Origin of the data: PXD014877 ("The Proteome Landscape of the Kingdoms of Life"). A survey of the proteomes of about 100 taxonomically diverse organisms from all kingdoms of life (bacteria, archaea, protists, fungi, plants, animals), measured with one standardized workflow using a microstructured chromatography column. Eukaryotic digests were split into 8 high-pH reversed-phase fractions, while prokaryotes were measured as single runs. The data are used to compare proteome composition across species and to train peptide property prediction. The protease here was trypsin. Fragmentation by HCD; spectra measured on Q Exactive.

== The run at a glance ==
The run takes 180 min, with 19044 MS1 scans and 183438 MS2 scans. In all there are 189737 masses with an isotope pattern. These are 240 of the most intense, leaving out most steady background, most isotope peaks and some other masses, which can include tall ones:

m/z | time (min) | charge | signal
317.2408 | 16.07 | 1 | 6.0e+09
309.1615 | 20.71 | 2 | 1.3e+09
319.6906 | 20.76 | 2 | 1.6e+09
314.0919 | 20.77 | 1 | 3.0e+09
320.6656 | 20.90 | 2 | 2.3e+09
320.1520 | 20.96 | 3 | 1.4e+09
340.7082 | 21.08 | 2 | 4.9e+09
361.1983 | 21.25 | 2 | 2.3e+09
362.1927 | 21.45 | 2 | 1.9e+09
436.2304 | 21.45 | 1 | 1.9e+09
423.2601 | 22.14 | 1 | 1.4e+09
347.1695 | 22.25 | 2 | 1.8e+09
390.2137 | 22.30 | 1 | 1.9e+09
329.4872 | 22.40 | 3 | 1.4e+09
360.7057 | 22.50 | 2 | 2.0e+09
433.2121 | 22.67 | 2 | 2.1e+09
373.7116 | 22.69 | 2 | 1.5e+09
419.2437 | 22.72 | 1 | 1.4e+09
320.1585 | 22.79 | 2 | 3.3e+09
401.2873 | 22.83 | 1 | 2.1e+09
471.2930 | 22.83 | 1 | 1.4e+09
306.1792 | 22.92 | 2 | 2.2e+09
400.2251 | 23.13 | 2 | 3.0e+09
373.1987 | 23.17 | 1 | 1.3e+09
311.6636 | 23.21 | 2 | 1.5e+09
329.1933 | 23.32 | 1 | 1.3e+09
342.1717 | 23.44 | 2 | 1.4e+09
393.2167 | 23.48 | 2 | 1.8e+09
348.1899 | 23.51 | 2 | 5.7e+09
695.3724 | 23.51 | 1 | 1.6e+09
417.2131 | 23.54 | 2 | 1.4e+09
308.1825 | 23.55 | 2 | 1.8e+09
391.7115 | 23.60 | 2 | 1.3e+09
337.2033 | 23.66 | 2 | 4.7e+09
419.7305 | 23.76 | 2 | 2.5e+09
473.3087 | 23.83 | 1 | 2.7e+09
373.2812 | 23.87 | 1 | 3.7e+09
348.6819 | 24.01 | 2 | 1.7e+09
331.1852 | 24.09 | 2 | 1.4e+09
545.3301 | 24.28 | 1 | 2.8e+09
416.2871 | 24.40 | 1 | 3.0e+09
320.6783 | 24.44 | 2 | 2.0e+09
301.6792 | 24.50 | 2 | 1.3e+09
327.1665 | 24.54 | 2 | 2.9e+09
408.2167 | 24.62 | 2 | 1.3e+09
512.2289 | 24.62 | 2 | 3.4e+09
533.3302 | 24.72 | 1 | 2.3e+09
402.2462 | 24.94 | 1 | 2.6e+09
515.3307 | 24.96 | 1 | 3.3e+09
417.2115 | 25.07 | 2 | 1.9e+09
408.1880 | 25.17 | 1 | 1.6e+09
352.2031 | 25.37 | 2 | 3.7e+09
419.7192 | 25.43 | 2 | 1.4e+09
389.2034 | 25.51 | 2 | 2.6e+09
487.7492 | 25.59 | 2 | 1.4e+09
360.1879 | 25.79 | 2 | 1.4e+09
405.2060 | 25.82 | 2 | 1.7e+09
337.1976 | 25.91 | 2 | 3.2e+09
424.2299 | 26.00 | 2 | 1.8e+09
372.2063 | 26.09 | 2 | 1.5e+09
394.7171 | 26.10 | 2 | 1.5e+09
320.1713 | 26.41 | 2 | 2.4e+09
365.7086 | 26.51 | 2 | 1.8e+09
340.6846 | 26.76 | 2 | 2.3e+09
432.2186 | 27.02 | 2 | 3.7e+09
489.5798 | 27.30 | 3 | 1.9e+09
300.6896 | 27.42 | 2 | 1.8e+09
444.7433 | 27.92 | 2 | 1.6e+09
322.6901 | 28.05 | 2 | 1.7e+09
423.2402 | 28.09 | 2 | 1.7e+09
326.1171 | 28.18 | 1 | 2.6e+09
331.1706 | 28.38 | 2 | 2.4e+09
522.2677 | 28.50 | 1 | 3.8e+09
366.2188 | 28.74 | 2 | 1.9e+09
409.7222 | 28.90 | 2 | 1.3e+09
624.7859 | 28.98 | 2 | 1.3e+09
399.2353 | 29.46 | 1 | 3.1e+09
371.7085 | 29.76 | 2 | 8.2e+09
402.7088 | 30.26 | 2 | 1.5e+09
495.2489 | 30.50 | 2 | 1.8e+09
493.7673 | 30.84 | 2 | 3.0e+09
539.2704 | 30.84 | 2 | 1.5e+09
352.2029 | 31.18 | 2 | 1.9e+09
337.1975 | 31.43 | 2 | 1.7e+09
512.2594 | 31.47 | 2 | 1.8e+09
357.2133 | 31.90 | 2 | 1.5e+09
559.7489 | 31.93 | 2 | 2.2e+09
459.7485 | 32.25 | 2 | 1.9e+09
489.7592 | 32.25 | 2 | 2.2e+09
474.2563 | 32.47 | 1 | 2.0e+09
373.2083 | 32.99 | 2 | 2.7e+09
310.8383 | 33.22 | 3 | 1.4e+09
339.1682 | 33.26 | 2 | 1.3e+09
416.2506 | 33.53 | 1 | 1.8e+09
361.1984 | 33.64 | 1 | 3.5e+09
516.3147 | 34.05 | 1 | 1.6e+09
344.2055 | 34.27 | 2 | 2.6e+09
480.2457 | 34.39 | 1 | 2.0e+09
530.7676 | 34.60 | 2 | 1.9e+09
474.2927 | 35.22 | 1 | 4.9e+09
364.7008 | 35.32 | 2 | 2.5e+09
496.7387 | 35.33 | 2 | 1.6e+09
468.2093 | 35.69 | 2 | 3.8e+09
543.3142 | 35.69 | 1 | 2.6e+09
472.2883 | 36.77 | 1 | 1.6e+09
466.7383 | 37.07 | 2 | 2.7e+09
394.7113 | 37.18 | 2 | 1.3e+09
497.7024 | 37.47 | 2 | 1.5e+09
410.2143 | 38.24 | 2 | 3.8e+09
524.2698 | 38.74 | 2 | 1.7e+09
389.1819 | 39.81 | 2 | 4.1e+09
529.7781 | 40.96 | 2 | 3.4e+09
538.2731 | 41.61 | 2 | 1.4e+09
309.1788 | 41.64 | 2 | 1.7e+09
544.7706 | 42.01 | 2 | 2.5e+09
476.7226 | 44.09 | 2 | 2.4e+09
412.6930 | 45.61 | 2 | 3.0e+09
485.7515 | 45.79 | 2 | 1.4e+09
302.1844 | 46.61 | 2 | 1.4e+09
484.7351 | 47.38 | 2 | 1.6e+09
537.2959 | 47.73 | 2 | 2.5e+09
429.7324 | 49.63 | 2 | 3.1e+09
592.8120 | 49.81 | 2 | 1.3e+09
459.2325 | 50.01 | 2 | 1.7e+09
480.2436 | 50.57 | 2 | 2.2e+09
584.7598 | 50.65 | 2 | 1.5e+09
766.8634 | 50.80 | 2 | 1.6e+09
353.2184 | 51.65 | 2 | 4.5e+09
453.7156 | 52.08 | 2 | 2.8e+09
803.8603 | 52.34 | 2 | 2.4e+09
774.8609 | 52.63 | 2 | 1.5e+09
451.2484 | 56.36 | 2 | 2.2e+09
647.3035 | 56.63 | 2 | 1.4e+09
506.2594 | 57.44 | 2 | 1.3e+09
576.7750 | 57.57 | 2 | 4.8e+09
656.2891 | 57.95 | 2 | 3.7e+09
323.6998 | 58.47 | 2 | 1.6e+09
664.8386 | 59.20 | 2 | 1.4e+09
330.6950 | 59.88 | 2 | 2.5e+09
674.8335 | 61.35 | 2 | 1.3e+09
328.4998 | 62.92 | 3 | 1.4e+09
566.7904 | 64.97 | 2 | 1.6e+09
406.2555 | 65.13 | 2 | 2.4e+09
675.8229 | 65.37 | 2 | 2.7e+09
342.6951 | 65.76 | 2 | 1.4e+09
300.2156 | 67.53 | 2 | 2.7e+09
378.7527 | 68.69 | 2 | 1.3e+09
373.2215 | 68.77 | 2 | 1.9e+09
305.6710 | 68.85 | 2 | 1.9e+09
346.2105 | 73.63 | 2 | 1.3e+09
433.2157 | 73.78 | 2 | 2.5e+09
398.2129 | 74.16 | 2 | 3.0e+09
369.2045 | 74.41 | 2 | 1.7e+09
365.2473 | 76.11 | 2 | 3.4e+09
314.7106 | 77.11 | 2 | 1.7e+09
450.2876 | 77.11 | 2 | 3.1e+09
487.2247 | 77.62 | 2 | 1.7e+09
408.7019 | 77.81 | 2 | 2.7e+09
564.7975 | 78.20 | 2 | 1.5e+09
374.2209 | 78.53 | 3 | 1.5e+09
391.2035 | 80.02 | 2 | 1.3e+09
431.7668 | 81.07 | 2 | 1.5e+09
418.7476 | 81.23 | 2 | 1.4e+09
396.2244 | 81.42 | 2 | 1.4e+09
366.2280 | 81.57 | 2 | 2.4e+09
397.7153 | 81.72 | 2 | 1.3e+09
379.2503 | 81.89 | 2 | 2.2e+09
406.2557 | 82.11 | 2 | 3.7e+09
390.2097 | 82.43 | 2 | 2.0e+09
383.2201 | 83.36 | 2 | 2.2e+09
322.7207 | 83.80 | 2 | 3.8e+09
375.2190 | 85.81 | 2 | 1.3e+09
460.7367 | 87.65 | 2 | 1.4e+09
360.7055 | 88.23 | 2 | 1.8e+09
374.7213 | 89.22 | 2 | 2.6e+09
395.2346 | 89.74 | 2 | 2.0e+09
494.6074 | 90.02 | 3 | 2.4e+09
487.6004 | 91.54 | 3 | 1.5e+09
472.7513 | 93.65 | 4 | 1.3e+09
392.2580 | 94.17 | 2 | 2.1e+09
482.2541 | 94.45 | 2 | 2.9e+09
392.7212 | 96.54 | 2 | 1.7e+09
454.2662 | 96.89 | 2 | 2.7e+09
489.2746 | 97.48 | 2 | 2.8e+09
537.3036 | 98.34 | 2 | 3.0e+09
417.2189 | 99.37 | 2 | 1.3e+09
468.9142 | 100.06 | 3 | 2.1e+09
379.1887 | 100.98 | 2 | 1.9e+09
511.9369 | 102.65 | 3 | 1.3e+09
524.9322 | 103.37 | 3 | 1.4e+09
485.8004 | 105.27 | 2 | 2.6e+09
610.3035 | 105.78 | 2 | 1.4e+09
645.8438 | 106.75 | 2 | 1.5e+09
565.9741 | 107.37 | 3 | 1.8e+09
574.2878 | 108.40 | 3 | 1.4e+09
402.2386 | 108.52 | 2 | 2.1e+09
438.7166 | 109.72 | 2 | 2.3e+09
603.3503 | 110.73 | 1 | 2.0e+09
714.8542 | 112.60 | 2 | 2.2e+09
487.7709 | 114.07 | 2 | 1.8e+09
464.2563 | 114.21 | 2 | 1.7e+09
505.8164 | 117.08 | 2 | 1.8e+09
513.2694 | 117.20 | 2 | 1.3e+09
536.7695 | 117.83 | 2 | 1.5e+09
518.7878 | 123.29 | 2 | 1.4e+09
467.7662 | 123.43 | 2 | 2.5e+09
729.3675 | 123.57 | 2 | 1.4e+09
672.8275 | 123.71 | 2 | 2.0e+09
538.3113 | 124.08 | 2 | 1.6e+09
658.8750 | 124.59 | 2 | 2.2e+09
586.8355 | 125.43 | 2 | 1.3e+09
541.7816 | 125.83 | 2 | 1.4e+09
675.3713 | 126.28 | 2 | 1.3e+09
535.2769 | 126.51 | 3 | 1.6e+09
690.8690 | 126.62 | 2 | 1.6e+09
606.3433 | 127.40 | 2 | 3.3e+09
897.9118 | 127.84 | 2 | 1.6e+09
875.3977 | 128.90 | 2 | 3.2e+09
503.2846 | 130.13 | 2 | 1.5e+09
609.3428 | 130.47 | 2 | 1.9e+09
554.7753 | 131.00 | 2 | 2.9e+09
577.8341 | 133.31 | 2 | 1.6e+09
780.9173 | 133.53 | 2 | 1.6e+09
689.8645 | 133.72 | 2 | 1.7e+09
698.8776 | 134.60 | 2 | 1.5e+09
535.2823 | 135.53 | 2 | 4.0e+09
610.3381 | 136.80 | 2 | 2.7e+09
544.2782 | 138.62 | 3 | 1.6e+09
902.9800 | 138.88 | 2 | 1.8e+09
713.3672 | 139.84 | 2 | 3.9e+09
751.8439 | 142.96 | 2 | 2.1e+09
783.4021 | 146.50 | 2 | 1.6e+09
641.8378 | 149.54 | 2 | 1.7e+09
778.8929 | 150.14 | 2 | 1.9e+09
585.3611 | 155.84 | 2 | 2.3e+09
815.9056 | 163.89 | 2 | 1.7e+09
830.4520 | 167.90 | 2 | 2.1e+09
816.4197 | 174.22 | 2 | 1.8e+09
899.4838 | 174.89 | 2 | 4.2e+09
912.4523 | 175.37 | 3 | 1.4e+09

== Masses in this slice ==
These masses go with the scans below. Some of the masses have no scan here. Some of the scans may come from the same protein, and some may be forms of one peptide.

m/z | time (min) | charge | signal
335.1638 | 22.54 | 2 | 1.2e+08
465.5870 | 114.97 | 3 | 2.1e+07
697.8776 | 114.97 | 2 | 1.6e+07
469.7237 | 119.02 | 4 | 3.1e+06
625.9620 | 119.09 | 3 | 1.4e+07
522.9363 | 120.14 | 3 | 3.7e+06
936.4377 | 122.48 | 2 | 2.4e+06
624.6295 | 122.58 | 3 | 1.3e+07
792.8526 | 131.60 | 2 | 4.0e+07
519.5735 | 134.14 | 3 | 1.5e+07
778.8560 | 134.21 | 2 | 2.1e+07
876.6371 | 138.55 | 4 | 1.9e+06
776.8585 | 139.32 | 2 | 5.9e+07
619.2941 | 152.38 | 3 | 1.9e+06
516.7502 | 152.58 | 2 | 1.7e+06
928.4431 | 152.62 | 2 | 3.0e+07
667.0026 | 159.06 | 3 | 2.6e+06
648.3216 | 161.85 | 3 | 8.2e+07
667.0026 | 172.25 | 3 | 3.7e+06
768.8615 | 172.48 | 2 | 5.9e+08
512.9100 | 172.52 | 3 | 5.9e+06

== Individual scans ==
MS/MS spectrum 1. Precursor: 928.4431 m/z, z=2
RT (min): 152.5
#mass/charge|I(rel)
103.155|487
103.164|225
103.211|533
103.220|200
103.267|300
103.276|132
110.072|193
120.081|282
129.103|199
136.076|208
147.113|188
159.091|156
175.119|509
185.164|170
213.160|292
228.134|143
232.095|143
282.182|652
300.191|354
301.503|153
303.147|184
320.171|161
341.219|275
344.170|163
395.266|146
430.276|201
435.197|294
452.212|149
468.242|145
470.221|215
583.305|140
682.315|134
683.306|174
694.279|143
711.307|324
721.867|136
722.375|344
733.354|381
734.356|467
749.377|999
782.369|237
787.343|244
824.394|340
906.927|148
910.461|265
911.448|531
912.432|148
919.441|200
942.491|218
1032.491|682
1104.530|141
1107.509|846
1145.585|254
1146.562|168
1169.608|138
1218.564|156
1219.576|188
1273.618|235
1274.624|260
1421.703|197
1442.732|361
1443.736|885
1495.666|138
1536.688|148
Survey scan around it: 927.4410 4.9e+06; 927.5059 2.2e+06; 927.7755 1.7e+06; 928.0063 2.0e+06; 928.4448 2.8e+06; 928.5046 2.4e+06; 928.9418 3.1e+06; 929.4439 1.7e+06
Peak labels:
| m/z | ion |
|---|---|
| 120.081 | imm(F) |
| 136.076 | imm(Y) |
| 159.091 | imm(W) |
| 175.119 | y1 |
| 282.182 | int(IPA) |
| 303.147 | b2-NH3 |
| 320.171 | b2 |
| 344.170 | y2-NH3 |
| 435.197 | b3 |
| 694.279 | b5-NH3 |
| 711.307 | b5 |
| 749.377 | y6 |
| 824.394 | b6 |
| 919.441 | parent-H2O 2+ |
| 1032.491 | y9 |
| 1107.509 | b9 |
| 1145.585 | y10 |
| 1274.624 | y11 |
| 1421.703 | y12 |
| 1495.666 | b13 |
| 1536.688 | y13 |
Best hit: YRDFEIPADMTGVWR
Confidence: 99%
Source protein: Chloride intracellular channel protein (RCJMB04_10k5, Q5ZKI1)

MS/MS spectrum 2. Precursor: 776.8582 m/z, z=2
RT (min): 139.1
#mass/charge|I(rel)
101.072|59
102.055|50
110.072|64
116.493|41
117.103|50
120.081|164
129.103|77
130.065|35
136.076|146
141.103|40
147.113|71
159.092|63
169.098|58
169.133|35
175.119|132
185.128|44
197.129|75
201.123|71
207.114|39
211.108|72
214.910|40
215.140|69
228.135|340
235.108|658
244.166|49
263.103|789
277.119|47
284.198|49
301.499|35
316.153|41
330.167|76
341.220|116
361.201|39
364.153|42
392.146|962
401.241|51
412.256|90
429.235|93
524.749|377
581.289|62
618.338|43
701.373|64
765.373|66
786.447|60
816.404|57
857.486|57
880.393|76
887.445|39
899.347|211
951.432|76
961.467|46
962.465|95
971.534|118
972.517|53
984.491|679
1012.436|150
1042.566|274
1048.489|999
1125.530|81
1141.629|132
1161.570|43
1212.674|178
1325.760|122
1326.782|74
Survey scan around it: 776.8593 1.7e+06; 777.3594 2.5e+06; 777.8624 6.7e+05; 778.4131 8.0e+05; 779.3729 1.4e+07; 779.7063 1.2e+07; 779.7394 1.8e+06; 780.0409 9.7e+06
Peak labels:
| m/z | ion |
|---|---|
| 102.055 | imm(E) |
| 120.081 | imm(F) |
| 141.103 | int(PA-CO) |
| 159.092 | imm(W) |
| 169.098 | int(PA) |
| 175.119 | y1 |
| 235.108 | a2 |
| 263.103 | b2 |
| 277.119 | int(FE) |
| 361.201 | y2 |
| 364.153 | a3 |
| 392.146 | b3 |
| 524.749 | y9 2+ |
| 581.289 | y10 2+ |
| 618.338 | y5 |
| 701.373 | y6-CH4SO |
| 765.373 | y6 |
| 816.404 | y7-CH4SO |
| 880.393 | y7 |
| 887.445 | y8-CH4SO |
| 951.432 | y8 |
| 984.491 | y9-CH4SO |
| 1048.489 | y9 |
| 1161.570 | y10 |
Best hit: DFEIPADM[Oxidation]TGVWR
Confidence: 99%
Source protein: Chloride intracellular channel protein (RCJMB04_10k5, Q5ZKI1)

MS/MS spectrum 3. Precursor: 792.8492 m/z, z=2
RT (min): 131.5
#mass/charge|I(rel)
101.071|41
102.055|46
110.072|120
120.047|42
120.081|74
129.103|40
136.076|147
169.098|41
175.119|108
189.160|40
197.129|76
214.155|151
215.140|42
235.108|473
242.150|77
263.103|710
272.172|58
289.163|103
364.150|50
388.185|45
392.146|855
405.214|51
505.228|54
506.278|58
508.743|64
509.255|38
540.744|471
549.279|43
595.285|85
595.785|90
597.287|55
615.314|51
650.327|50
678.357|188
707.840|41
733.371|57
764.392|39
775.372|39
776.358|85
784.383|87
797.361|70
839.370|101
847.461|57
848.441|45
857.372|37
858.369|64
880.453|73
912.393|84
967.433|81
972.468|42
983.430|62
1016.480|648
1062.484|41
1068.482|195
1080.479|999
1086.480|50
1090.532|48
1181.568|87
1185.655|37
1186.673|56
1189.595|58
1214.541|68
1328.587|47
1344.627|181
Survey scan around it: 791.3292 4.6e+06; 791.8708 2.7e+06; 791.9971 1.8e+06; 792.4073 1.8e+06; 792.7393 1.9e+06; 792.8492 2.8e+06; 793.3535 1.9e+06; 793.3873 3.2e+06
Compared with scan 2, this peptide measures about 31.98 Da heavier. The peaks in common include scan 2's b2, b3 and y1. Moved by the same mass: scan 2's y5 to 650.327, y6 to 797.361, y7 to 912.393, y8 to 983.430, y9 to 1080.479.
Peak labels:
| m/z | ion |
|---|---|
| 102.055 | imm(E) |
| 120.081 | imm(F) |
| 169.098 | int(PA) |
| 175.119 | y1 |
| 235.108 | a2 |
| 263.103 | b2 |
| 364.150 | a3 |
| 392.146 | b3 |
| 505.228 | b4 |
| 508.743 | y9-CH4SO 2+ |
| 540.744 | y9 2+ |
| 549.279 | y4 |
| 597.287 | y10 2+ |
| 650.327 | y5 |
| 797.361 | y6 |
| 912.393 | y7 |
| 983.430 | y8 |
| 1016.480 | y9-CH4SO |
| 1080.479 | y9 |
Best hit: DFEIPADM[Oxidation]TGVW[Dioxidation]R
Confidence: 85%
Source protein: Chloride intracellular channel protein (RCJMB04_10k5, Q5ZKI1)

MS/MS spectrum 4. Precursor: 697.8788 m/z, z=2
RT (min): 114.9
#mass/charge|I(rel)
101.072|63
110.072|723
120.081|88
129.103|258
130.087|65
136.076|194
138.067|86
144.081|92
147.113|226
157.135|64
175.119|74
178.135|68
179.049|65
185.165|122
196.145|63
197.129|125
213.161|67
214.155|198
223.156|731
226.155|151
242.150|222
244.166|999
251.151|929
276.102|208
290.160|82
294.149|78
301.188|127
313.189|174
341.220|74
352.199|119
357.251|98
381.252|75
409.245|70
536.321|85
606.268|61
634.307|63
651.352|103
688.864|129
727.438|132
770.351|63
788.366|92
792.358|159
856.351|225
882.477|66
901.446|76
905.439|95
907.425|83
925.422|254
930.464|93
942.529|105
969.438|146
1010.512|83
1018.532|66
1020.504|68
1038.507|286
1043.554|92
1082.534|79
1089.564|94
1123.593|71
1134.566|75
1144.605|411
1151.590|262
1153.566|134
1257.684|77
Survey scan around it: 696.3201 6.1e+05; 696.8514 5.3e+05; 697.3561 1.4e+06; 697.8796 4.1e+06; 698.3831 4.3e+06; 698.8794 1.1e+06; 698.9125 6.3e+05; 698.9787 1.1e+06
Peak labels:
| m/z | ion |
|---|---|
| 110.072 | imm(H) |
| 129.103 | y1-H2O |
| 130.087 | y1-NH3 |
| 147.113 | y1 |
| 223.156 | a2 |
| 226.155 | y2-H2O |
| 244.166 | y2 |
| 251.151 | b2 |
| 341.220 | int(NLL) |
| 352.199 | b3 |
| 357.251 | y3 |
| 536.321 | b5 |
| 651.352 | b6 |
| 925.422 | b8 |
| 1010.512 | a9 |
| 1020.504 | b9-H2O |
| 1038.507 | b9 |
| 1043.554 | y9 |
| 1123.593 | a10 |
| 1134.566 | b10-NH3 |
| 1144.605 | y10 |
| 1151.590 | b10 |
| 1257.684 | y11 |
Best hit: HLTLADC[Carbamidomethyl]NLLPK
Confidence: 99%
Source protein: Chloride intracellular channel protein (RCJMB04_10k5, Q5ZKI1)

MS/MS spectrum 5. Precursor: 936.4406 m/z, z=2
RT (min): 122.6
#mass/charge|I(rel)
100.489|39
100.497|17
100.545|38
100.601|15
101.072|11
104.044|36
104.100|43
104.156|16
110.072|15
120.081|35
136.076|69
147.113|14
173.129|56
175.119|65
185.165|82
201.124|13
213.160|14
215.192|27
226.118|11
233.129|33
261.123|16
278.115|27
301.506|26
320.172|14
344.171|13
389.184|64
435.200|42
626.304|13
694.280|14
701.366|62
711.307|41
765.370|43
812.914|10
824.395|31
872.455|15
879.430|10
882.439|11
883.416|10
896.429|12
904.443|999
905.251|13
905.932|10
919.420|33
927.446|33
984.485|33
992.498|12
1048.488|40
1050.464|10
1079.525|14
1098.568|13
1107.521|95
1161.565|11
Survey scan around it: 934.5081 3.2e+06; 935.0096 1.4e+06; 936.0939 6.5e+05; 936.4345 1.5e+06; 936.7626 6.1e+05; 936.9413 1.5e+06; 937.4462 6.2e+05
Against scan 1, this peptide measures about 16.00 Da heavier. Shared peaks include scan 1's b2, b3, b5, b6, b9 and y1. Shifted by that mass: scan 1's y6 to 765.370, y9 to 1048.488, y10 to 1161.565.
Peak labels:
| m/z | ion |
|---|---|
| 120.081 | imm(F) |
| 136.076 | imm(Y) |
| 175.119 | y1 |
| 320.172 | b2 |
| 344.171 | y2-NH3 |
| 435.200 | b3 |
| 694.280 | b5-NH3 |
| 711.307 | b5 |
| 765.370 | y6 |
| 824.395 | b6 |
| 904.443 | parent-CH4SO 2+ |
| 927.446 | parent-H2O 2+ |
| 984.485 | y9-CH4SO |
| 1048.488 | y9 |
| 1107.521 | b9 |
| 1161.565 | y10 |
Best hit: YRDFEIPADM[Oxidation]TGVWR
Confidence: 99%
Source protein: Chloride intracellular channel protein (RCJMB04_10k5, Q5ZKI1)

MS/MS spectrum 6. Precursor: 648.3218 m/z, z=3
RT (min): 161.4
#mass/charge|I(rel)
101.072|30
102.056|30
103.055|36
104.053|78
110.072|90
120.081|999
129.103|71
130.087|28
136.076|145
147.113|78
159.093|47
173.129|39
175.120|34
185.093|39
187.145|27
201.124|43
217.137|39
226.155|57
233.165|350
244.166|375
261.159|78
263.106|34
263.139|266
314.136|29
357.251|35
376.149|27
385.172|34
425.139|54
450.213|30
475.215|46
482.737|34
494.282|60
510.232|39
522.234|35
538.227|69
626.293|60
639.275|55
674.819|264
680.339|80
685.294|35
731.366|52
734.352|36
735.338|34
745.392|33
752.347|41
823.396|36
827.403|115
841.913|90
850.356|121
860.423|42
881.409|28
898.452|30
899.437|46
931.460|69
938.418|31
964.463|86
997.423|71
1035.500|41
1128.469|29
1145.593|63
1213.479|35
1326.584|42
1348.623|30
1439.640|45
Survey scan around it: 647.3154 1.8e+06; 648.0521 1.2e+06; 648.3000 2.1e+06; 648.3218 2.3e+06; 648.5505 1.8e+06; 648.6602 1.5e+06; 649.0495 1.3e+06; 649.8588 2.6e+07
Compared with scan 4, this peptide measures about 548.20 Da heavier. Recurring here: that scan's y1, y2 and y3.
Peak labels:
| m/z | ion |
|---|---|
| 110.072 | imm(H) |
| 120.081 | imm(F) |
| 129.103 | y1-H2O |
| 130.087 | y1-NH3 |
| 147.113 | y1 |
| 226.155 | y2-H2O |
| 233.165 | a2 |
| 244.166 | y2 |
| 261.159 | b2 |
| 357.251 | y3 |
| 450.213 | b8 2+ |
| 685.294 | b6 |
| 745.392 | y6 |
| 841.913 | y15 2+ |
| 860.423 | y7 |
| 881.409 | b8-H2O |
| 898.452 | y16 2+ |
| 899.437 | b8 |
| 931.460 | y8 |
| 1145.593 | y10 |
Best hit: FLDGDHLTLADC[Carbamidomethyl]N[Deamidated]LLPK
Confidence: 95%
Source protein: Chloride intracellular channel protein (RCJMB04_10k5, Q5ZKI1)

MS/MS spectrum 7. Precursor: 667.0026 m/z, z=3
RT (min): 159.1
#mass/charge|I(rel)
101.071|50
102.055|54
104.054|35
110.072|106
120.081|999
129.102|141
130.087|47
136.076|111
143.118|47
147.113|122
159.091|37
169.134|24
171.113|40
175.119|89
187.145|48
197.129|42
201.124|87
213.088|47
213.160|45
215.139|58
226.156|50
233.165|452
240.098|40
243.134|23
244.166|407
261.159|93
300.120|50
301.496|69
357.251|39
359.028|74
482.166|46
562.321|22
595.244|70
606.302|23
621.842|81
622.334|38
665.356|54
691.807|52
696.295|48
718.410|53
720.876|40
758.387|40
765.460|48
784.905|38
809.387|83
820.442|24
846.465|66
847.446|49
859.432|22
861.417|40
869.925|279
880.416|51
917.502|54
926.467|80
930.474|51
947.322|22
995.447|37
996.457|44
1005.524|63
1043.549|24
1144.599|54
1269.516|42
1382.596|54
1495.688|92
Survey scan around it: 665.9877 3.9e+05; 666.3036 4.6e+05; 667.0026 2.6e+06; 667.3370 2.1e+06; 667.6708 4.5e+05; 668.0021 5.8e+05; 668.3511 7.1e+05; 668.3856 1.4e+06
Against scan 6, this peptide measures about 56.04 Da heavier. Shared peaks include scan 6's b2, y1, y2 and y3. Shifted by that mass, divided by the ion's charge: scan 6's y15 2+ to 869.925, y16 2+ to 926.467.
Peak labels:
| m/z | ion |
|---|---|
| 110.072 | imm(H) |
| 120.081 | imm(F) |
| 129.102 | y1-H2O |
| 130.087 | y1-NH3 |
| 147.113 | y1 |
| 187.145 | int(LT-CO) |
| 197.129 | int(LT-H2O) |
| 215.139 | int(LT) |
| 226.156 | y2-H2O |
| 233.165 | a2 |
| 244.166 | y2 |
| 261.159 | b2 |
| 357.251 | y3 |
| 482.166 | int(DGDH[Carbamidomethyl]) |
| 859.432 | y7 |
| 861.417 | y15-NH3 2+ |
| 869.925 | y15 2+ |
| 926.467 | y16 2+ |
| 930.474 | y8 |
| 1043.549 | y9 |
| 1144.599 | y10 |
Best hit: FLDGDH[Carbamidomethyl]LTLADC[Carbamidomethyl]NLLPK
Confidence: 60%
Alternative assignments: FLD[Carbamidomethyl]GDHLTLADC[Carbamidomethyl]NLLPK, 5%; FLDGD[Carbamidomethyl]HLTLADC[Carbamidomethyl]NLLPK, 5%
Source protein: Chloride intracellular channel protein (RCJMB04_10k5, Q5ZKI1), if the peptide is right

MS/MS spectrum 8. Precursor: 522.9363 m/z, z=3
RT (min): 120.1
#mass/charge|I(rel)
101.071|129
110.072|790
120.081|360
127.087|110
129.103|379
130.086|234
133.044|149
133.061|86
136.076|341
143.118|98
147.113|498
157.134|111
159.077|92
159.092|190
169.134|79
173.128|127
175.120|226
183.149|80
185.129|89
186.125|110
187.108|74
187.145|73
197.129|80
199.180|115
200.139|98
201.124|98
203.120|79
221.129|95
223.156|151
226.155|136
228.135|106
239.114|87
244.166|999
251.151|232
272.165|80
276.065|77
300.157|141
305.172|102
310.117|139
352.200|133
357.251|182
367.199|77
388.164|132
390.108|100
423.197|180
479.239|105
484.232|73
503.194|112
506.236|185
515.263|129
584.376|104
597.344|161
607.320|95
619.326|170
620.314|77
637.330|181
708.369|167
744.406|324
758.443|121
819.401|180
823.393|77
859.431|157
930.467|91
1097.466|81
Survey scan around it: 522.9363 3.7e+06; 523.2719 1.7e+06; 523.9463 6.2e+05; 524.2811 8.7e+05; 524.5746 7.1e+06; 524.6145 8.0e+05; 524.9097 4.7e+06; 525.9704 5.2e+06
Relative to scan 4, this peptide measures about 172.04 Da heavier. The peaks in common include scan 4's y1, y2 and y3. Shifted by that mass: that scan's b2 to 423.197 (b4 here), b5 to 708.369 (b7 here), b6 to 823.393 (b8 here), b8 to 1097.466 (b10 here).
Peak labels:
| m/z | ion |
|---|---|
| 110.072 | imm(H) |
| 129.103 | y1-H2O |
| 130.086 | y1-NH3 |
| 133.044 | imm(C(cam)) |
| 147.113 | y1 |
| 157.134 | int(LA-CO) |
| 185.129 | int(LA) |
| 200.139 | int(NL-CO) |
| 223.156 | int(HL-CO) |
| 226.155 | y2-H2O |
| 228.135 | int(NL) |
| 244.166 | y2 |
| 251.151 | int(HL) |
| 276.065 | int(DC[Carbamidomethyl]) |
| 300.157 | int(LAD) |
| 310.117 | b3 |
| 352.200 | int(HLT) |
| 357.251 | y3 |
| 388.164 | int(C[Carbamidomethyl]NL) |
| 390.108 | int(DC[Carbamidomethyl]N) |
| 423.197 | b4 |
| 503.194 | int(DC[Carbamidomethyl]NL) |
| 506.236 | b5-H2O |
| 584.376 | y5 |
| 619.326 | b6-H2O |
| 637.330 | b6 |
| 708.369 | b7 |
| 744.406 | y6 |
| 823.393 | b8 |
| 859.431 | y7 |
| 930.467 | y8 |
| 1097.466 | b10 |
Best hit: GDHLTLADC[Carbamidomethyl]NLLPK
Confidence: 99%
Source protein: Chloride intracellular channel protein (RCJMB04_10k5, Q5ZKI1)

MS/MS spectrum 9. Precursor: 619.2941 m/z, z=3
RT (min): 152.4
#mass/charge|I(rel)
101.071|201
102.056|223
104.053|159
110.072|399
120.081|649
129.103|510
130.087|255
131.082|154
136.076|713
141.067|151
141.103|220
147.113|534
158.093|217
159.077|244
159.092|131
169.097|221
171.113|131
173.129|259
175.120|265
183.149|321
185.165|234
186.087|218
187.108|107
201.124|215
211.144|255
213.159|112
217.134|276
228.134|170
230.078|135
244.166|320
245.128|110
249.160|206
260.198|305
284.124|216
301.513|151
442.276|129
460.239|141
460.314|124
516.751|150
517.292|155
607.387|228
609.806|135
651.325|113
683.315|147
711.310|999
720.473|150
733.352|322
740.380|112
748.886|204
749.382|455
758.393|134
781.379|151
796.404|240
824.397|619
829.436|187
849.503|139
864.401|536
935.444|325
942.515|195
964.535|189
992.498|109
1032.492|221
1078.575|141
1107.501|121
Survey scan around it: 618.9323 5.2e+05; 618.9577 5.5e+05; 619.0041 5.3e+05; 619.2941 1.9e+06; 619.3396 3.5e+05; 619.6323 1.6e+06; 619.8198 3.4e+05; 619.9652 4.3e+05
Same neutral mass as scan 1, at another charge and at about the same time. Recurring here: scan 1's b5, b6, b9, y1, y6 and y9.
Peak labels:
| m/z | ion |
|---|---|
| 102.056 | imm(E) |
| 104.053 | imm(M) |
| 120.081 | imm(F) |
| 136.076 | imm(Y) |
| 158.093 | y1-NH3 |
| 159.092 | imm(W) |
| 175.120 | y1 |
| 284.124 | int(PAD) |
| 516.751 | y9 2+ |
| 517.292 | y4 |
| 683.315 | a5 |
| 711.310 | b5 |
| 749.382 | y6 |
| 796.404 | a6 |
| 824.397 | b6 |
| 864.401 | y7 |
| 935.444 | y8 |
| 992.498 | b8 |
| 1032.492 | y9 |
| 1107.501 | b9 |
Best hit: YRDFEIPADMTGVWR
Confidence: 90%
Source protein: Chloride intracellular channel protein (RCJMB04_10k5, Q5ZKI1)
Looks chimeric with: ASNDEIFSILK [z=2] - y1 147.113, b2 159.077, y2 260.198, y4 460.314, y5 607.387, y6 720.473, y8 964.535

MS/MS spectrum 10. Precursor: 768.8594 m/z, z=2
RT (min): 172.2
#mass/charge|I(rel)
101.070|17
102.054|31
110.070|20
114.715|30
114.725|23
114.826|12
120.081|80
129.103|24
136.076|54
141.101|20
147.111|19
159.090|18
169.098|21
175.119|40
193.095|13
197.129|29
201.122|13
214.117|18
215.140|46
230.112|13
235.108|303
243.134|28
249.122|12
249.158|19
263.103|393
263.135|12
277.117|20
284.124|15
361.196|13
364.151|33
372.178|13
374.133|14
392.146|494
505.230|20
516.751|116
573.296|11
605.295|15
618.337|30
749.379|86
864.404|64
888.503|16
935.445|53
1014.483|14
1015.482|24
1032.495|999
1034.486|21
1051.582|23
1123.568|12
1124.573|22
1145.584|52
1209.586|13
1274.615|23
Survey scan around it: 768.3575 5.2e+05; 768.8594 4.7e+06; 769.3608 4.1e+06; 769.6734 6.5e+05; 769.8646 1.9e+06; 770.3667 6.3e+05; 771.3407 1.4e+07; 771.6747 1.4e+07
Against scan 2, the neutral mass is about 16.00 Da lighter. Recurring here: scan 2's b2, b3, y1, y2 and y5. Shifted by that mass, divided by the ion's charge: scan 2's y6 to 749.379, y7 to 864.404, y8 to 935.445, y9 to 1032.495, y9 2+ to 516.751.
Peak labels:
| m/z | ion |
|---|---|
| 102.054 | imm(E) |
| 120.081 | imm(F) |
| 141.101 | int(PA-CO) |
| 159.090 | imm(W) |
| 169.098 | int(PA) |
| 175.119 | y1 |
| 215.140 | int(EI-CO) |
| 235.108 | a2 |
| 243.134 | int(EI) |
| 249.122 | int(FE-CO) |
| 263.103 | b2 |
| 277.117 | int(FE) |
| 284.124 | int(PAD) |
| 361.196 | y2 |
| 364.151 | a3 |
| 374.133 | b3-H2O |
| 392.146 | b3 |
| 505.230 | b4 |
| 516.751 | y9 2+ |
| 573.296 | y10 2+ |
| 618.337 | y5 |
| 749.379 | y6 |
| 864.404 | y7 |
| 935.445 | y8 |
| 1014.483 | y9-H2O |
| 1032.495 | y9 |
| 1145.584 | y10 |
| 1274.615 | y11 |
Best hit: DFEIPADMTGVWR
Confidence: 99%
Source protein: Chloride intracellular channel protein (RCJMB04_10k5, Q5ZKI1)

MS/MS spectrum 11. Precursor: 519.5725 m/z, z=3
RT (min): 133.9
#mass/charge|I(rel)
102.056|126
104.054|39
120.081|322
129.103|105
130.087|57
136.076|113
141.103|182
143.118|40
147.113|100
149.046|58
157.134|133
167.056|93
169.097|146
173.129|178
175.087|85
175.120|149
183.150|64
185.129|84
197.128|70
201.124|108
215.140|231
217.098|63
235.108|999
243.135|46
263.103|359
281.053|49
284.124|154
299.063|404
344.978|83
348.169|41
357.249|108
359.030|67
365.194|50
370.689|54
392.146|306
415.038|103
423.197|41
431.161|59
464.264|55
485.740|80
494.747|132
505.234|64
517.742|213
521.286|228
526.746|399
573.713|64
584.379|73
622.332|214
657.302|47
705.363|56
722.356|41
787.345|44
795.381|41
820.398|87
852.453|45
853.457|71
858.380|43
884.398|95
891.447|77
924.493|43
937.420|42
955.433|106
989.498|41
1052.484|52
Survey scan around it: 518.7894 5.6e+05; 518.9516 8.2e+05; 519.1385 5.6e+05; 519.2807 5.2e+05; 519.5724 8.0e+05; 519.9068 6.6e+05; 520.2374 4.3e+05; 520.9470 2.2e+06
Compared with scan 2, this peptide measures about 3.99 Da heavier. The peaks in common include that scan's b2, b3 and y1. Moved by the same mass: scan 2's y2 to 365.194, y5 to 622.332, y7 to 884.398, y8 to 955.433, y9 to 1052.484.
Peak labels:
| m/z | ion |
|---|---|
| 102.056 | imm(E) |
| 104.054 | imm(M) |
| 120.081 | imm(F) |
| 141.103 | int(PA-CO) |
| 169.097 | int(PA) |
| 175.120 | y1 |
| 215.140 | int(EI-CO) |
| 235.108 | a2 |
| 243.135 | int(EI) |
| 263.103 | b2 |
| 284.124 | int(PAD) |
| 348.169 | y2-NH3 |
| 365.194 | y2 |
| 392.146 | b3 |
| 431.161 | int(PADM[Oxidation]) |
| 464.264 | y3 |
| 494.747 | y9-CH4SO 2+ |
| 505.234 | b4 |
| 517.742 | y9-H2O 2+ |
| 521.286 | y4 |
| 526.746 | y9 2+ |
| 622.332 | y5 |
| 820.398 | y7-CH4SO |
| 884.398 | y7 |
| 937.420 | y8-H2O |
| 955.433 | y8 |
| 1052.484 | y9 |
Best hit: DFEIPADM[Oxidation]TGVW[Trp->Kynurenin]R
Confidence: 90%
Source protein: Chloride intracellular channel protein (RCJMB04_10k5, Q5ZKI1)

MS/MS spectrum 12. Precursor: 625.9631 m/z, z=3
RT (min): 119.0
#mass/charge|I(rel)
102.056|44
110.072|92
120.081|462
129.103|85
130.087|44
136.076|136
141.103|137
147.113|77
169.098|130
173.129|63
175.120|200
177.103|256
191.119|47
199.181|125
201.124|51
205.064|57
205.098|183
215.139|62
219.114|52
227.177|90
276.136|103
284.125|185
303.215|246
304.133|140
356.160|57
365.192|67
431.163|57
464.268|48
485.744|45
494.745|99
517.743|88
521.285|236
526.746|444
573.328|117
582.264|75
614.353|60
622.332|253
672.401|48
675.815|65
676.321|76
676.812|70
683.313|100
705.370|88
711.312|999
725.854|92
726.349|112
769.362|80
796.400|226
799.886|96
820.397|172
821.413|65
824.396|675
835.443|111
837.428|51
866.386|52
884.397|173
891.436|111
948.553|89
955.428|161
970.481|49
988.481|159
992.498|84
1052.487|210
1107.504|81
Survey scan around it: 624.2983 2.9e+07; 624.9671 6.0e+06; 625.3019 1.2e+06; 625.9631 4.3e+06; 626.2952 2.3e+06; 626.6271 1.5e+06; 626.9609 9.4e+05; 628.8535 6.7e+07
Compared with scan 5, the neutral mass is about 4.00 Da heavier. Shared peaks include that scan's b5, b6, b9 and y1. Moved by the same mass: scan 5's y6 to 769.362, y9 to 1052.487.
Peak labels:
| m/z | ion |
|---|---|
| 102.056 | imm(E) |
| 120.081 | imm(F) |
| 136.076 | imm(Y) |
| 141.103 | int(PA-CO) |
| 169.098 | int(PA) |
| 175.120 | y1 |
| 284.125 | int(PAD) |
| 356.160 | b5 2+ |
| 365.192 | y2 |
| 431.163 | int(PADM[Oxidation]) |
| 464.268 | y3 |
| 494.745 | y9-CH4SO 2+ |
| 517.743 | y9-H2O 2+ |
| 521.285 | y4 |
| 526.746 | y9 2+ |
| 582.264 | b4 |
| 622.332 | y5 |
| 683.313 | a5 |
| 705.370 | y6-CH4SO |
| 711.312 | b5 |
| 769.362 | y6 |
| 796.400 | a6 |
| 820.397 | y7-CH4SO |
| 824.396 | b6 |
| 866.386 | y7-H2O |
| 884.397 | y7 |
| 891.436 | y8-CH4SO |
| 955.428 | y8 |
| 988.481 | y9-CH4SO |
| 1052.487 | y9 |
| 1107.504 | b9 |
Best hit: YRDFEIPADM[Oxidation]TGVW[Trp->Kynurenin]R
Confidence: 90%
Source protein: Chloride intracellular channel protein (RCJMB04_10k5, Q5ZKI1)

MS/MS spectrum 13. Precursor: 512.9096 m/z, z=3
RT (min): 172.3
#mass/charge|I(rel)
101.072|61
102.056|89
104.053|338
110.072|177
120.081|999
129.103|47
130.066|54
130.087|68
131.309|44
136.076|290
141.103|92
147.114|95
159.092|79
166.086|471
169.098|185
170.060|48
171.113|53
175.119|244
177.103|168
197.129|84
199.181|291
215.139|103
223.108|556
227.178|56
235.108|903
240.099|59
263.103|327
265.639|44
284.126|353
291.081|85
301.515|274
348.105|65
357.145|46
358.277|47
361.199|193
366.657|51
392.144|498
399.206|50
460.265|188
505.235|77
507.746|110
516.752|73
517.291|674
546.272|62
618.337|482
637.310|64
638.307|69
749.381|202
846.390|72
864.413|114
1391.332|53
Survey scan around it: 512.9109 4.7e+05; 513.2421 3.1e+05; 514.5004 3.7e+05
The same neutral mass as scan 10, at another charge and at about the same time. The peaks in common include scan 10's b3, b4, y1, y2, y5, y6, y7 and y9 2+.
Peak labels:
| m/z | ion |
|---|---|
| 102.056 | imm(E) |
| 104.053 | imm(M) |
| 120.081 | imm(F) |
| 141.103 | int(PA-CO) |
| 159.092 | imm(W) |
| 169.098 | int(PA) |
| 175.119 | y1 |
| 235.108 | a2 |
| 263.103 | b2 |
| 284.126 | int(PAD) |
| 361.199 | y2 |
| 392.144 | b3 |
| 460.265 | y3 |
| 505.235 | b4 |
| 507.746 | y9-H2O 2+ |
| 516.752 | y9 2+ |
| 517.291 | y4 |
| 618.337 | y5 |
| 749.381 | y6 |
| 846.390 | y7-H2O |
| 864.413 | y7 |
Best hit: DFEIPADMTGVWR
Confidence: 99%
Source protein: Chloride intracellular channel protein (RCJMB04_10k5, Q5ZKI1)

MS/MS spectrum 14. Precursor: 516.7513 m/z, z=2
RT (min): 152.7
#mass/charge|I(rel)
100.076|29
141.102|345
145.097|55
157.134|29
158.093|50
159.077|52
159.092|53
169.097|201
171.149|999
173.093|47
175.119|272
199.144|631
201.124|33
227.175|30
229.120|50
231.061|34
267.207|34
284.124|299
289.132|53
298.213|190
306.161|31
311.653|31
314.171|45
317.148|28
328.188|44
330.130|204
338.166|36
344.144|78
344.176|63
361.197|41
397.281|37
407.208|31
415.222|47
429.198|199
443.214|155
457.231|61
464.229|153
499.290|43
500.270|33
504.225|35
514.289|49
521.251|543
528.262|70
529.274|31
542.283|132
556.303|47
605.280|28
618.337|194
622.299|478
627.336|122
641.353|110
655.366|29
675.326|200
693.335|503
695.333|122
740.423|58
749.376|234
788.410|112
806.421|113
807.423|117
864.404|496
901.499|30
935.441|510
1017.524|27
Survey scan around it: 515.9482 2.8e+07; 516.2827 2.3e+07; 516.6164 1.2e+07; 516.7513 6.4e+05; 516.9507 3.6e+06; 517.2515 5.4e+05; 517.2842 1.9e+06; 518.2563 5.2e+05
Relative to scan 10, the neutral mass is about 504.22 Da lighter. Shared peaks include scan 10's y1, y2, y5, y6, y7 and y8.
Peak labels:
| m/z | ion |
|---|---|
| 141.102 | a2 |
| 158.093 | y1-NH3 |
| 159.092 | imm(W) |
| 169.097 | b2 |
| 175.119 | y1 |
| 284.124 | b3 |
| 344.176 | y2-NH3 |
| 361.197 | y2 |
| 618.337 | y5 |
| 749.376 | y6 |
| 864.404 | y7 |
| 935.441 | y8 |
Best hit: PADMTGVWR
Confidence: 99%
Source protein: Chloride intracellular channel protein (RCJMB04_10k5, Q5ZKI1)

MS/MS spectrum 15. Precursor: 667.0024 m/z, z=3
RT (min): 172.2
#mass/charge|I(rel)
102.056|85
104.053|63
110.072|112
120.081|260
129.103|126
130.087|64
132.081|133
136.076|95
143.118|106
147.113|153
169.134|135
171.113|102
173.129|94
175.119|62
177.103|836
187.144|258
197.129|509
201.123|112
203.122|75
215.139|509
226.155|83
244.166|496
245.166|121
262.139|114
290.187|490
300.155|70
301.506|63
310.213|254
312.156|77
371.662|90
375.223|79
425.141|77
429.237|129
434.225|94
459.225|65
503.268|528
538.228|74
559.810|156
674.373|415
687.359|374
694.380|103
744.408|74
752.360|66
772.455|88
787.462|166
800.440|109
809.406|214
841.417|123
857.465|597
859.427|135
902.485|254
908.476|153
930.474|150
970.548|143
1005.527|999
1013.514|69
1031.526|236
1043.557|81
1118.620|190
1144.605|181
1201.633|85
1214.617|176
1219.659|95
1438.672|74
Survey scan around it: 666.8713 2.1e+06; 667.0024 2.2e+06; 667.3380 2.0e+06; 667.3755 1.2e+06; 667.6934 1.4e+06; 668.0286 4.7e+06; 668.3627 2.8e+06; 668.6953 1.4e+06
Against scan 8, this peptide measures about 432.20 Da heavier. Shared peaks include that scan's y1, y2, y6 and y8.
Peak labels:
| m/z | ion |
|---|---|
| 110.072 | imm(H) |
| 120.081 | imm(F) |
| 129.103 | y1-H2O |
| 130.087 | y1-NH3 |
| 147.113 | y1 |
| 177.103 | a1 |
| 226.155 | y2-H2O |
| 244.166 | y2 |
| 290.187 | a2 |
| 300.155 | int(LAD) |
| 371.662 | b6 2+ |
| 425.141 | int(DGDH) |
| 744.408 | y6 |
| 841.417 | y15 2+ |
| 930.474 | y8 |
| 1043.557 | y9 |
| 1144.605 | y10 |
Best hit: [Carbamidomethyl]-FLDGDHLTLADC[Carbamidomethyl]NLLPK
Confidence: 70%
Source protein: Chloride intracellular channel protein (RCJMB04_10k5, Q5ZKI1), if the peptide is right

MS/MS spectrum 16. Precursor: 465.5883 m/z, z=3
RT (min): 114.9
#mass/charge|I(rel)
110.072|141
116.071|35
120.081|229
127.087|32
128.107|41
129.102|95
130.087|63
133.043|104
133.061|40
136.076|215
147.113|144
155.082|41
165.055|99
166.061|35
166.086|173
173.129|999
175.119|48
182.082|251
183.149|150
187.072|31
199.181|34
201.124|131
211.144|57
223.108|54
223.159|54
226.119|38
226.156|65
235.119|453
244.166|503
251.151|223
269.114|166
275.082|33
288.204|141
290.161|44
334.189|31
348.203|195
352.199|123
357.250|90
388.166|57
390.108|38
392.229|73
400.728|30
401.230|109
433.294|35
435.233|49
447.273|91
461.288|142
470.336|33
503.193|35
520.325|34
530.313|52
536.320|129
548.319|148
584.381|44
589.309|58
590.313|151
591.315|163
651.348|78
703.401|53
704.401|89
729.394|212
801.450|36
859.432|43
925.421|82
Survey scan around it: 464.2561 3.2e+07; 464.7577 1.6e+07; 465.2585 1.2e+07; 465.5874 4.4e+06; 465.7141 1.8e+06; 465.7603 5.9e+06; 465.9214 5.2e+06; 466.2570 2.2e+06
Same neutral mass as scan 4, at another charge and at about the same time. Shared peaks include that scan's b2, b3, b5, b6, b8, y1, y2 and y3.
Peak labels:
| m/z | ion |
|---|---|
| 110.072 | imm(H) |
| 129.102 | y1-H2O |
| 130.087 | y1-NH3 |
| 133.043 | imm(C(cam)) |
| 147.113 | y1 |
| 223.159 | a2 |
| 226.156 | y2-H2O |
| 244.166 | y2 |
| 251.151 | b2 |
| 334.189 | b3-H2O |
| 352.199 | b3 |
| 357.250 | y3 |
| 388.166 | int(C[Carbamidomethyl]NL) |
| 390.108 | int(DC[Carbamidomethyl]N) |
| 447.273 | b4-H2O |
| 470.336 | y4 |
| 503.193 | int(DC[Carbamidomethyl]NL) |
| 536.320 | b5 |
| 584.381 | y5 |
| 651.348 | b6 |
| 859.432 | y7 |
| 925.421 | b8 |
Best hit: HLTLADC[Carbamidomethyl]NLLPK
Confidence: 99%
Source protein: Chloride intracellular channel protein (RCJMB04_10k5, Q5ZKI1)

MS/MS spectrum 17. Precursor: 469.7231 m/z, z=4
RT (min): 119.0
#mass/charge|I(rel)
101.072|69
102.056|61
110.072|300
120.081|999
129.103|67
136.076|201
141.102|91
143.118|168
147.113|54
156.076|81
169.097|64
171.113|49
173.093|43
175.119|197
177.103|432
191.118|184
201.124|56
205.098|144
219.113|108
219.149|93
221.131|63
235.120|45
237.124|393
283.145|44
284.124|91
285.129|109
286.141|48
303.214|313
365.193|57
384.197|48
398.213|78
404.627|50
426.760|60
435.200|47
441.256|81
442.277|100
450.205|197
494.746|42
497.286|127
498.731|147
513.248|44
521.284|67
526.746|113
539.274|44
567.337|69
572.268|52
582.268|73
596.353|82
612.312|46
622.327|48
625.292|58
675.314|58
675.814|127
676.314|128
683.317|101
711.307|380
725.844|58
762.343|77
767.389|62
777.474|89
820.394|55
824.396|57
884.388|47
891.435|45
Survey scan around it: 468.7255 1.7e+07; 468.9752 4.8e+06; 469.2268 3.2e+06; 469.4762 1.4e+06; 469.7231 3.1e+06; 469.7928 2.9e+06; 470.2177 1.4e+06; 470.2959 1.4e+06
Same neutral mass as scan 12, at another charge and at about the same time. The peaks in common include that scan's b5, b6, y1, y2, y4, y5, y7 and y9 2+.
Peak labels:
| m/z | ion |
|---|---|
| 102.056 | imm(E) |
| 120.081 | imm(F) |
| 136.076 | imm(Y) |
| 175.119 | y1 |
| 284.124 | int(PAD) |
| 365.193 | y2 |
| 435.200 | b3 |
| 494.746 | y9-CH4SO 2+ |
| 521.284 | y4 |
| 526.746 | y9 2+ |
| 582.268 | b4 |
| 622.327 | y5 |
| 683.317 | a5 |
| 711.307 | b5 |
| 820.394 | y7-CH4SO |
| 824.396 | b6 |
| 884.388 | y7 |
| 891.435 | y8-CH4SO |
Best hit: YRDFEIPADM[Oxidation]TGVW[Trp->Kynurenin]R
Confidence: 90%
Source protein: Chloride intracellular channel protein (RCJMB04_10k5, Q5ZKI1)

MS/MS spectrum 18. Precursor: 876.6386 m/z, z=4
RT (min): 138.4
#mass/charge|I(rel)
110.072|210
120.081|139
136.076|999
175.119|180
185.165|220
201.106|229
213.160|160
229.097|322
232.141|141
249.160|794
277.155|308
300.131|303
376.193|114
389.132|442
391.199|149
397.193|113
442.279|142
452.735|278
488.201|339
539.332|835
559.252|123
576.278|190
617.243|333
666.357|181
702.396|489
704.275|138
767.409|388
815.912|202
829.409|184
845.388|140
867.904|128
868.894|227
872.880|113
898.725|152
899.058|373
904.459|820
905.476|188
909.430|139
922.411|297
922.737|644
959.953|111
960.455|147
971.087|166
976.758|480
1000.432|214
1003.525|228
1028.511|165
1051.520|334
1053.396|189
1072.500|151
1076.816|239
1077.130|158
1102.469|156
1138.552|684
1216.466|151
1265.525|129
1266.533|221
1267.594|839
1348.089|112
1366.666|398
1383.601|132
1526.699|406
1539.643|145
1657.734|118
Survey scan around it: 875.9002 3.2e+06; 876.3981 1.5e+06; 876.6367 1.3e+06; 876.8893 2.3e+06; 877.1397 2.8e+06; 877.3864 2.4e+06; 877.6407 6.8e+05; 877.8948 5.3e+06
Peak labels:
| m/z | ion |
|---|---|
| 110.072 | imm(H) |
| 120.081 | imm(F) |
| 136.076 | imm(Y) |
| 175.119 | y1 |
| 249.160 | a2 |
| 277.155 | b2 |
| 300.131 | int(NNA) |
| 391.199 | b3 |
| 452.735 | y8 2+ |
| 559.252 | b5-NH3 |
| 576.278 | b5 |
| 666.357 | y6 |
| 767.409 | y7 |
| 829.409 | y15 2+ |
| 845.388 | y22 3+ |
| 898.725 | y23 3+ |
| 899.058 | y23 3+ 13C |
| 904.459 | y8 |
| 909.430 | y16 2+ |
| 922.411 | y24 3+ |
| 922.737 | y24 3+ 13C |
| 959.953 | y17 2+ |
| 960.455 | y17 2+ 13C |
| 976.758 | y25 3+ |
| 1000.432 | y26 3+ |
| 1003.525 | y9 |
Best hit: YLNNAYAC[Carbamidomethyl]DEFSHTC[Carbamidomethyl]PADEEIVHTYASVAR
Confidence: 99%
Source protein: Chloride intracellular channel protein (RCJMB04_10k5, Q5ZKI1)

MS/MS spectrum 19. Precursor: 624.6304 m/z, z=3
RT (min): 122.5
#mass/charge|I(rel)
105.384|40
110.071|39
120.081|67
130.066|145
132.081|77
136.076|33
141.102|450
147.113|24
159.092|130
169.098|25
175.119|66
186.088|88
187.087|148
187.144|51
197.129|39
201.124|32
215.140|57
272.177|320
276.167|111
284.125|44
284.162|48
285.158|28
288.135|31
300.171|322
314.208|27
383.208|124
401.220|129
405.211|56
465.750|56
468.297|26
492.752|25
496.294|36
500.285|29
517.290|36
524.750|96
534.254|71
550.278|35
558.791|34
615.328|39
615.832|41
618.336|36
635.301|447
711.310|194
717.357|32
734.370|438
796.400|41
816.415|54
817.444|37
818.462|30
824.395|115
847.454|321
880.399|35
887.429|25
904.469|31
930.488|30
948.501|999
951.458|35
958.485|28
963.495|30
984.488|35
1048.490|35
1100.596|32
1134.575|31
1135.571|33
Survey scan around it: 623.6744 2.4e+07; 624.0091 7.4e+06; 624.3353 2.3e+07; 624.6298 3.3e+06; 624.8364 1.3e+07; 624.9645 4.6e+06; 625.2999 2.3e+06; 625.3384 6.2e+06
Same neutral mass as scan 5, in a different charge state and at about the same time. Shared peaks include that scan's b5, b6, y1 and y9.
Peak labels:
| m/z | ion |
|---|---|
| 120.081 | imm(F) |
| 136.076 | imm(Y) |
| 159.092 | imm(W) |
| 175.119 | y1 |
| 492.752 | y9-CH4SO 2+ |
| 517.290 | y4 |
| 524.750 | y9 2+ |
| 618.336 | y5 |
| 711.310 | b5 |
| 796.400 | a6 |
| 824.395 | b6 |
| 880.399 | y7 |
| 984.488 | y9-CH4SO |
| 1048.490 | y9 |
Best hit: YRDFEIPADM[Oxidation]TGVWR
Confidence: 90%
Source protein: Chloride intracellular channel protein (RCJMB04_10k5, Q5ZKI1)

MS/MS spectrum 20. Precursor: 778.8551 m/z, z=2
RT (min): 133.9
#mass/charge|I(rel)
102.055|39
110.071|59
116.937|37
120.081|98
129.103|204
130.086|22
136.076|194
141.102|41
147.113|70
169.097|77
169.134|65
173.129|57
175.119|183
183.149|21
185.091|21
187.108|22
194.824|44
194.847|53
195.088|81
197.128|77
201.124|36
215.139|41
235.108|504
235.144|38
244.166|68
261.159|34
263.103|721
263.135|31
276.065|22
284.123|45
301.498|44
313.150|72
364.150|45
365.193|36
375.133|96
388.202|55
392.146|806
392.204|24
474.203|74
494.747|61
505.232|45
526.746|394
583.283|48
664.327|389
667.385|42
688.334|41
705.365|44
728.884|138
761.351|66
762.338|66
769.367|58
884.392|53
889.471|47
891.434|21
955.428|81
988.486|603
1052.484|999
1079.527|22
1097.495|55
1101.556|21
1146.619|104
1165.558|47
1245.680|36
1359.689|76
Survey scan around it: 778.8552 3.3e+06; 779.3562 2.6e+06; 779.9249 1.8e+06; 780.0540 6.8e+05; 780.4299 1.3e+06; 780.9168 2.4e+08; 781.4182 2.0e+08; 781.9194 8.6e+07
Same neutral mass as scan 11, at another charge and at about the same time. Recurring here: that scan's b3, b4, y1, y2, y7, y8, y9 and y9 2+.
Peak labels:
| m/z | ion |
|---|---|
| 102.055 | imm(E) |
| 120.081 | imm(F) |
| 141.102 | int(PA-CO) |
| 169.097 | int(PA) |
| 175.119 | y1 |
| 235.108 | a2 |
| 263.103 | b2 |
| 284.123 | int(PAD) |
| 364.150 | a3 |
| 365.193 | y2 |
| 392.146 | b3 |
| 494.747 | y9-CH4SO 2+ |
| 505.232 | b4 |
| 526.746 | y9 2+ |
| 583.283 | y10 2+ |
| 705.365 | y6-CH4SO |
| 769.367 | y6 |
| 884.392 | y7 |
| 891.434 | y8-CH4SO |
| 955.428 | y8 |
| 988.486 | y9-CH4SO |
| 1052.484 | y9 |
| 1165.558 | y10 |
Best hit: DFEIPADM[Oxidation]TGVW[Trp->Kynurenin]R
Confidence: 90%
Source protein: Chloride intracellular channel protein (RCJMB04_10k5, Q5ZKI1)

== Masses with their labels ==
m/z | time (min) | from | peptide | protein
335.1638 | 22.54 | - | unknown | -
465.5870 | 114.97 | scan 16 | HLTLADC[Carbamidomethyl]NLLPK | Chloride intracellular channel protein (Q5ZKI1)
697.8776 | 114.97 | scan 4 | HLTLADC[Carbamidomethyl]NLLPK | Chloride intracellular channel protein (Q5ZKI1)
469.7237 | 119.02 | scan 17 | YRDFEIPADM[Oxidation]TGVW[Trp->Kynurenin]R | Chloride intracellular channel protein (Q5ZKI1)
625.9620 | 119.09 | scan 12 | YRDFEIPADM[Oxidation]TGVW[Trp->Kynurenin]R | Chloride intracellular channel protein (Q5ZKI1)
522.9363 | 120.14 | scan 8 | GDHLTLADC[Carbamidomethyl]NLLPK | Chloride intracellular channel protein (Q5ZKI1)
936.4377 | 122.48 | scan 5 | YRDFEIPADM[Oxidation]TGVWR | Chloride intracellular channel protein (Q5ZKI1)
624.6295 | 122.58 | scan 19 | YRDFEIPADM[Oxidation]TGVWR | Chloride intracellular channel protein (Q5ZKI1)
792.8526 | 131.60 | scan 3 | DFEIPADM[Oxidation]TGVW[Dioxidation]R | Chloride intracellular channel protein (Q5ZKI1)
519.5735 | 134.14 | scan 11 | DFEIPADM[Oxidation]TGVW[Trp->Kynurenin]R | Chloride intracellular channel protein (Q5ZKI1)
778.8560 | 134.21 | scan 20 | DFEIPADM[Oxidation]TGVW[Trp->Kynurenin]R | Chloride intracellular channel protein (Q5ZKI1)
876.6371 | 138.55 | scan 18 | YLNNAYAC[Carbamidomethyl]DEFSHTC[Carbamidomethyl]PADEEIVHTYASVAR | Chloride intracellular channel protein (Q5ZKI1)
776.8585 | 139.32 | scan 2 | DFEIPADM[Oxidation]TGVWR | Chloride intracellular channel protein (Q5ZKI1)
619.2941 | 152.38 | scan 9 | YRDFEIPADMTGVWR | Chloride intracellular channel protein (Q5ZKI1)
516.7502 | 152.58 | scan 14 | PADMTGVWR | Chloride intracellular channel protein (Q5ZKI1)
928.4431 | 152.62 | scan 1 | YRDFEIPADMTGVWR | Chloride intracellular channel protein (Q5ZKI1)
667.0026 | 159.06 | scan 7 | FLDGDH[Carbamidomethyl]LTLADC[Carbamidomethyl]NLLPK (uncertain) | Chloride intracellular channel protein (Q5ZKI1), if the peptide is right
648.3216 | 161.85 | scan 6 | FLDGDHLTLADC[Carbamidomethyl]N[Deamidated]LLPK | Chloride intracellular channel protein (Q5ZKI1)
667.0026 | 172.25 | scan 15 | [Carbamidomethyl]-FLDGDHLTLADC[Carbamidomethyl]NLLPK (uncertain) | Chloride intracellular channel protein (Q5ZKI1), if the peptide is right
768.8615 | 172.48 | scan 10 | DFEIPADMTGVWR | Chloride intracellular channel protein (Q5ZKI1)
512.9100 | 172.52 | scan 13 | DFEIPADMTGVWR | Chloride intracellular channel protein (Q5ZKI1)

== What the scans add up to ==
- Scans 1, 2, 3, 4, 5, 6, 8, 9, 10, 11, 12, 13, 14, 16, 17, 18, 19 and 20: 7 peptides of Chloride intracellular channel protein (RCJMB04_10k5, Q5ZKI1). These scans cover residues 170-186 and 197-241 of its 244 residues. Scans 7 and 15 may belong here too.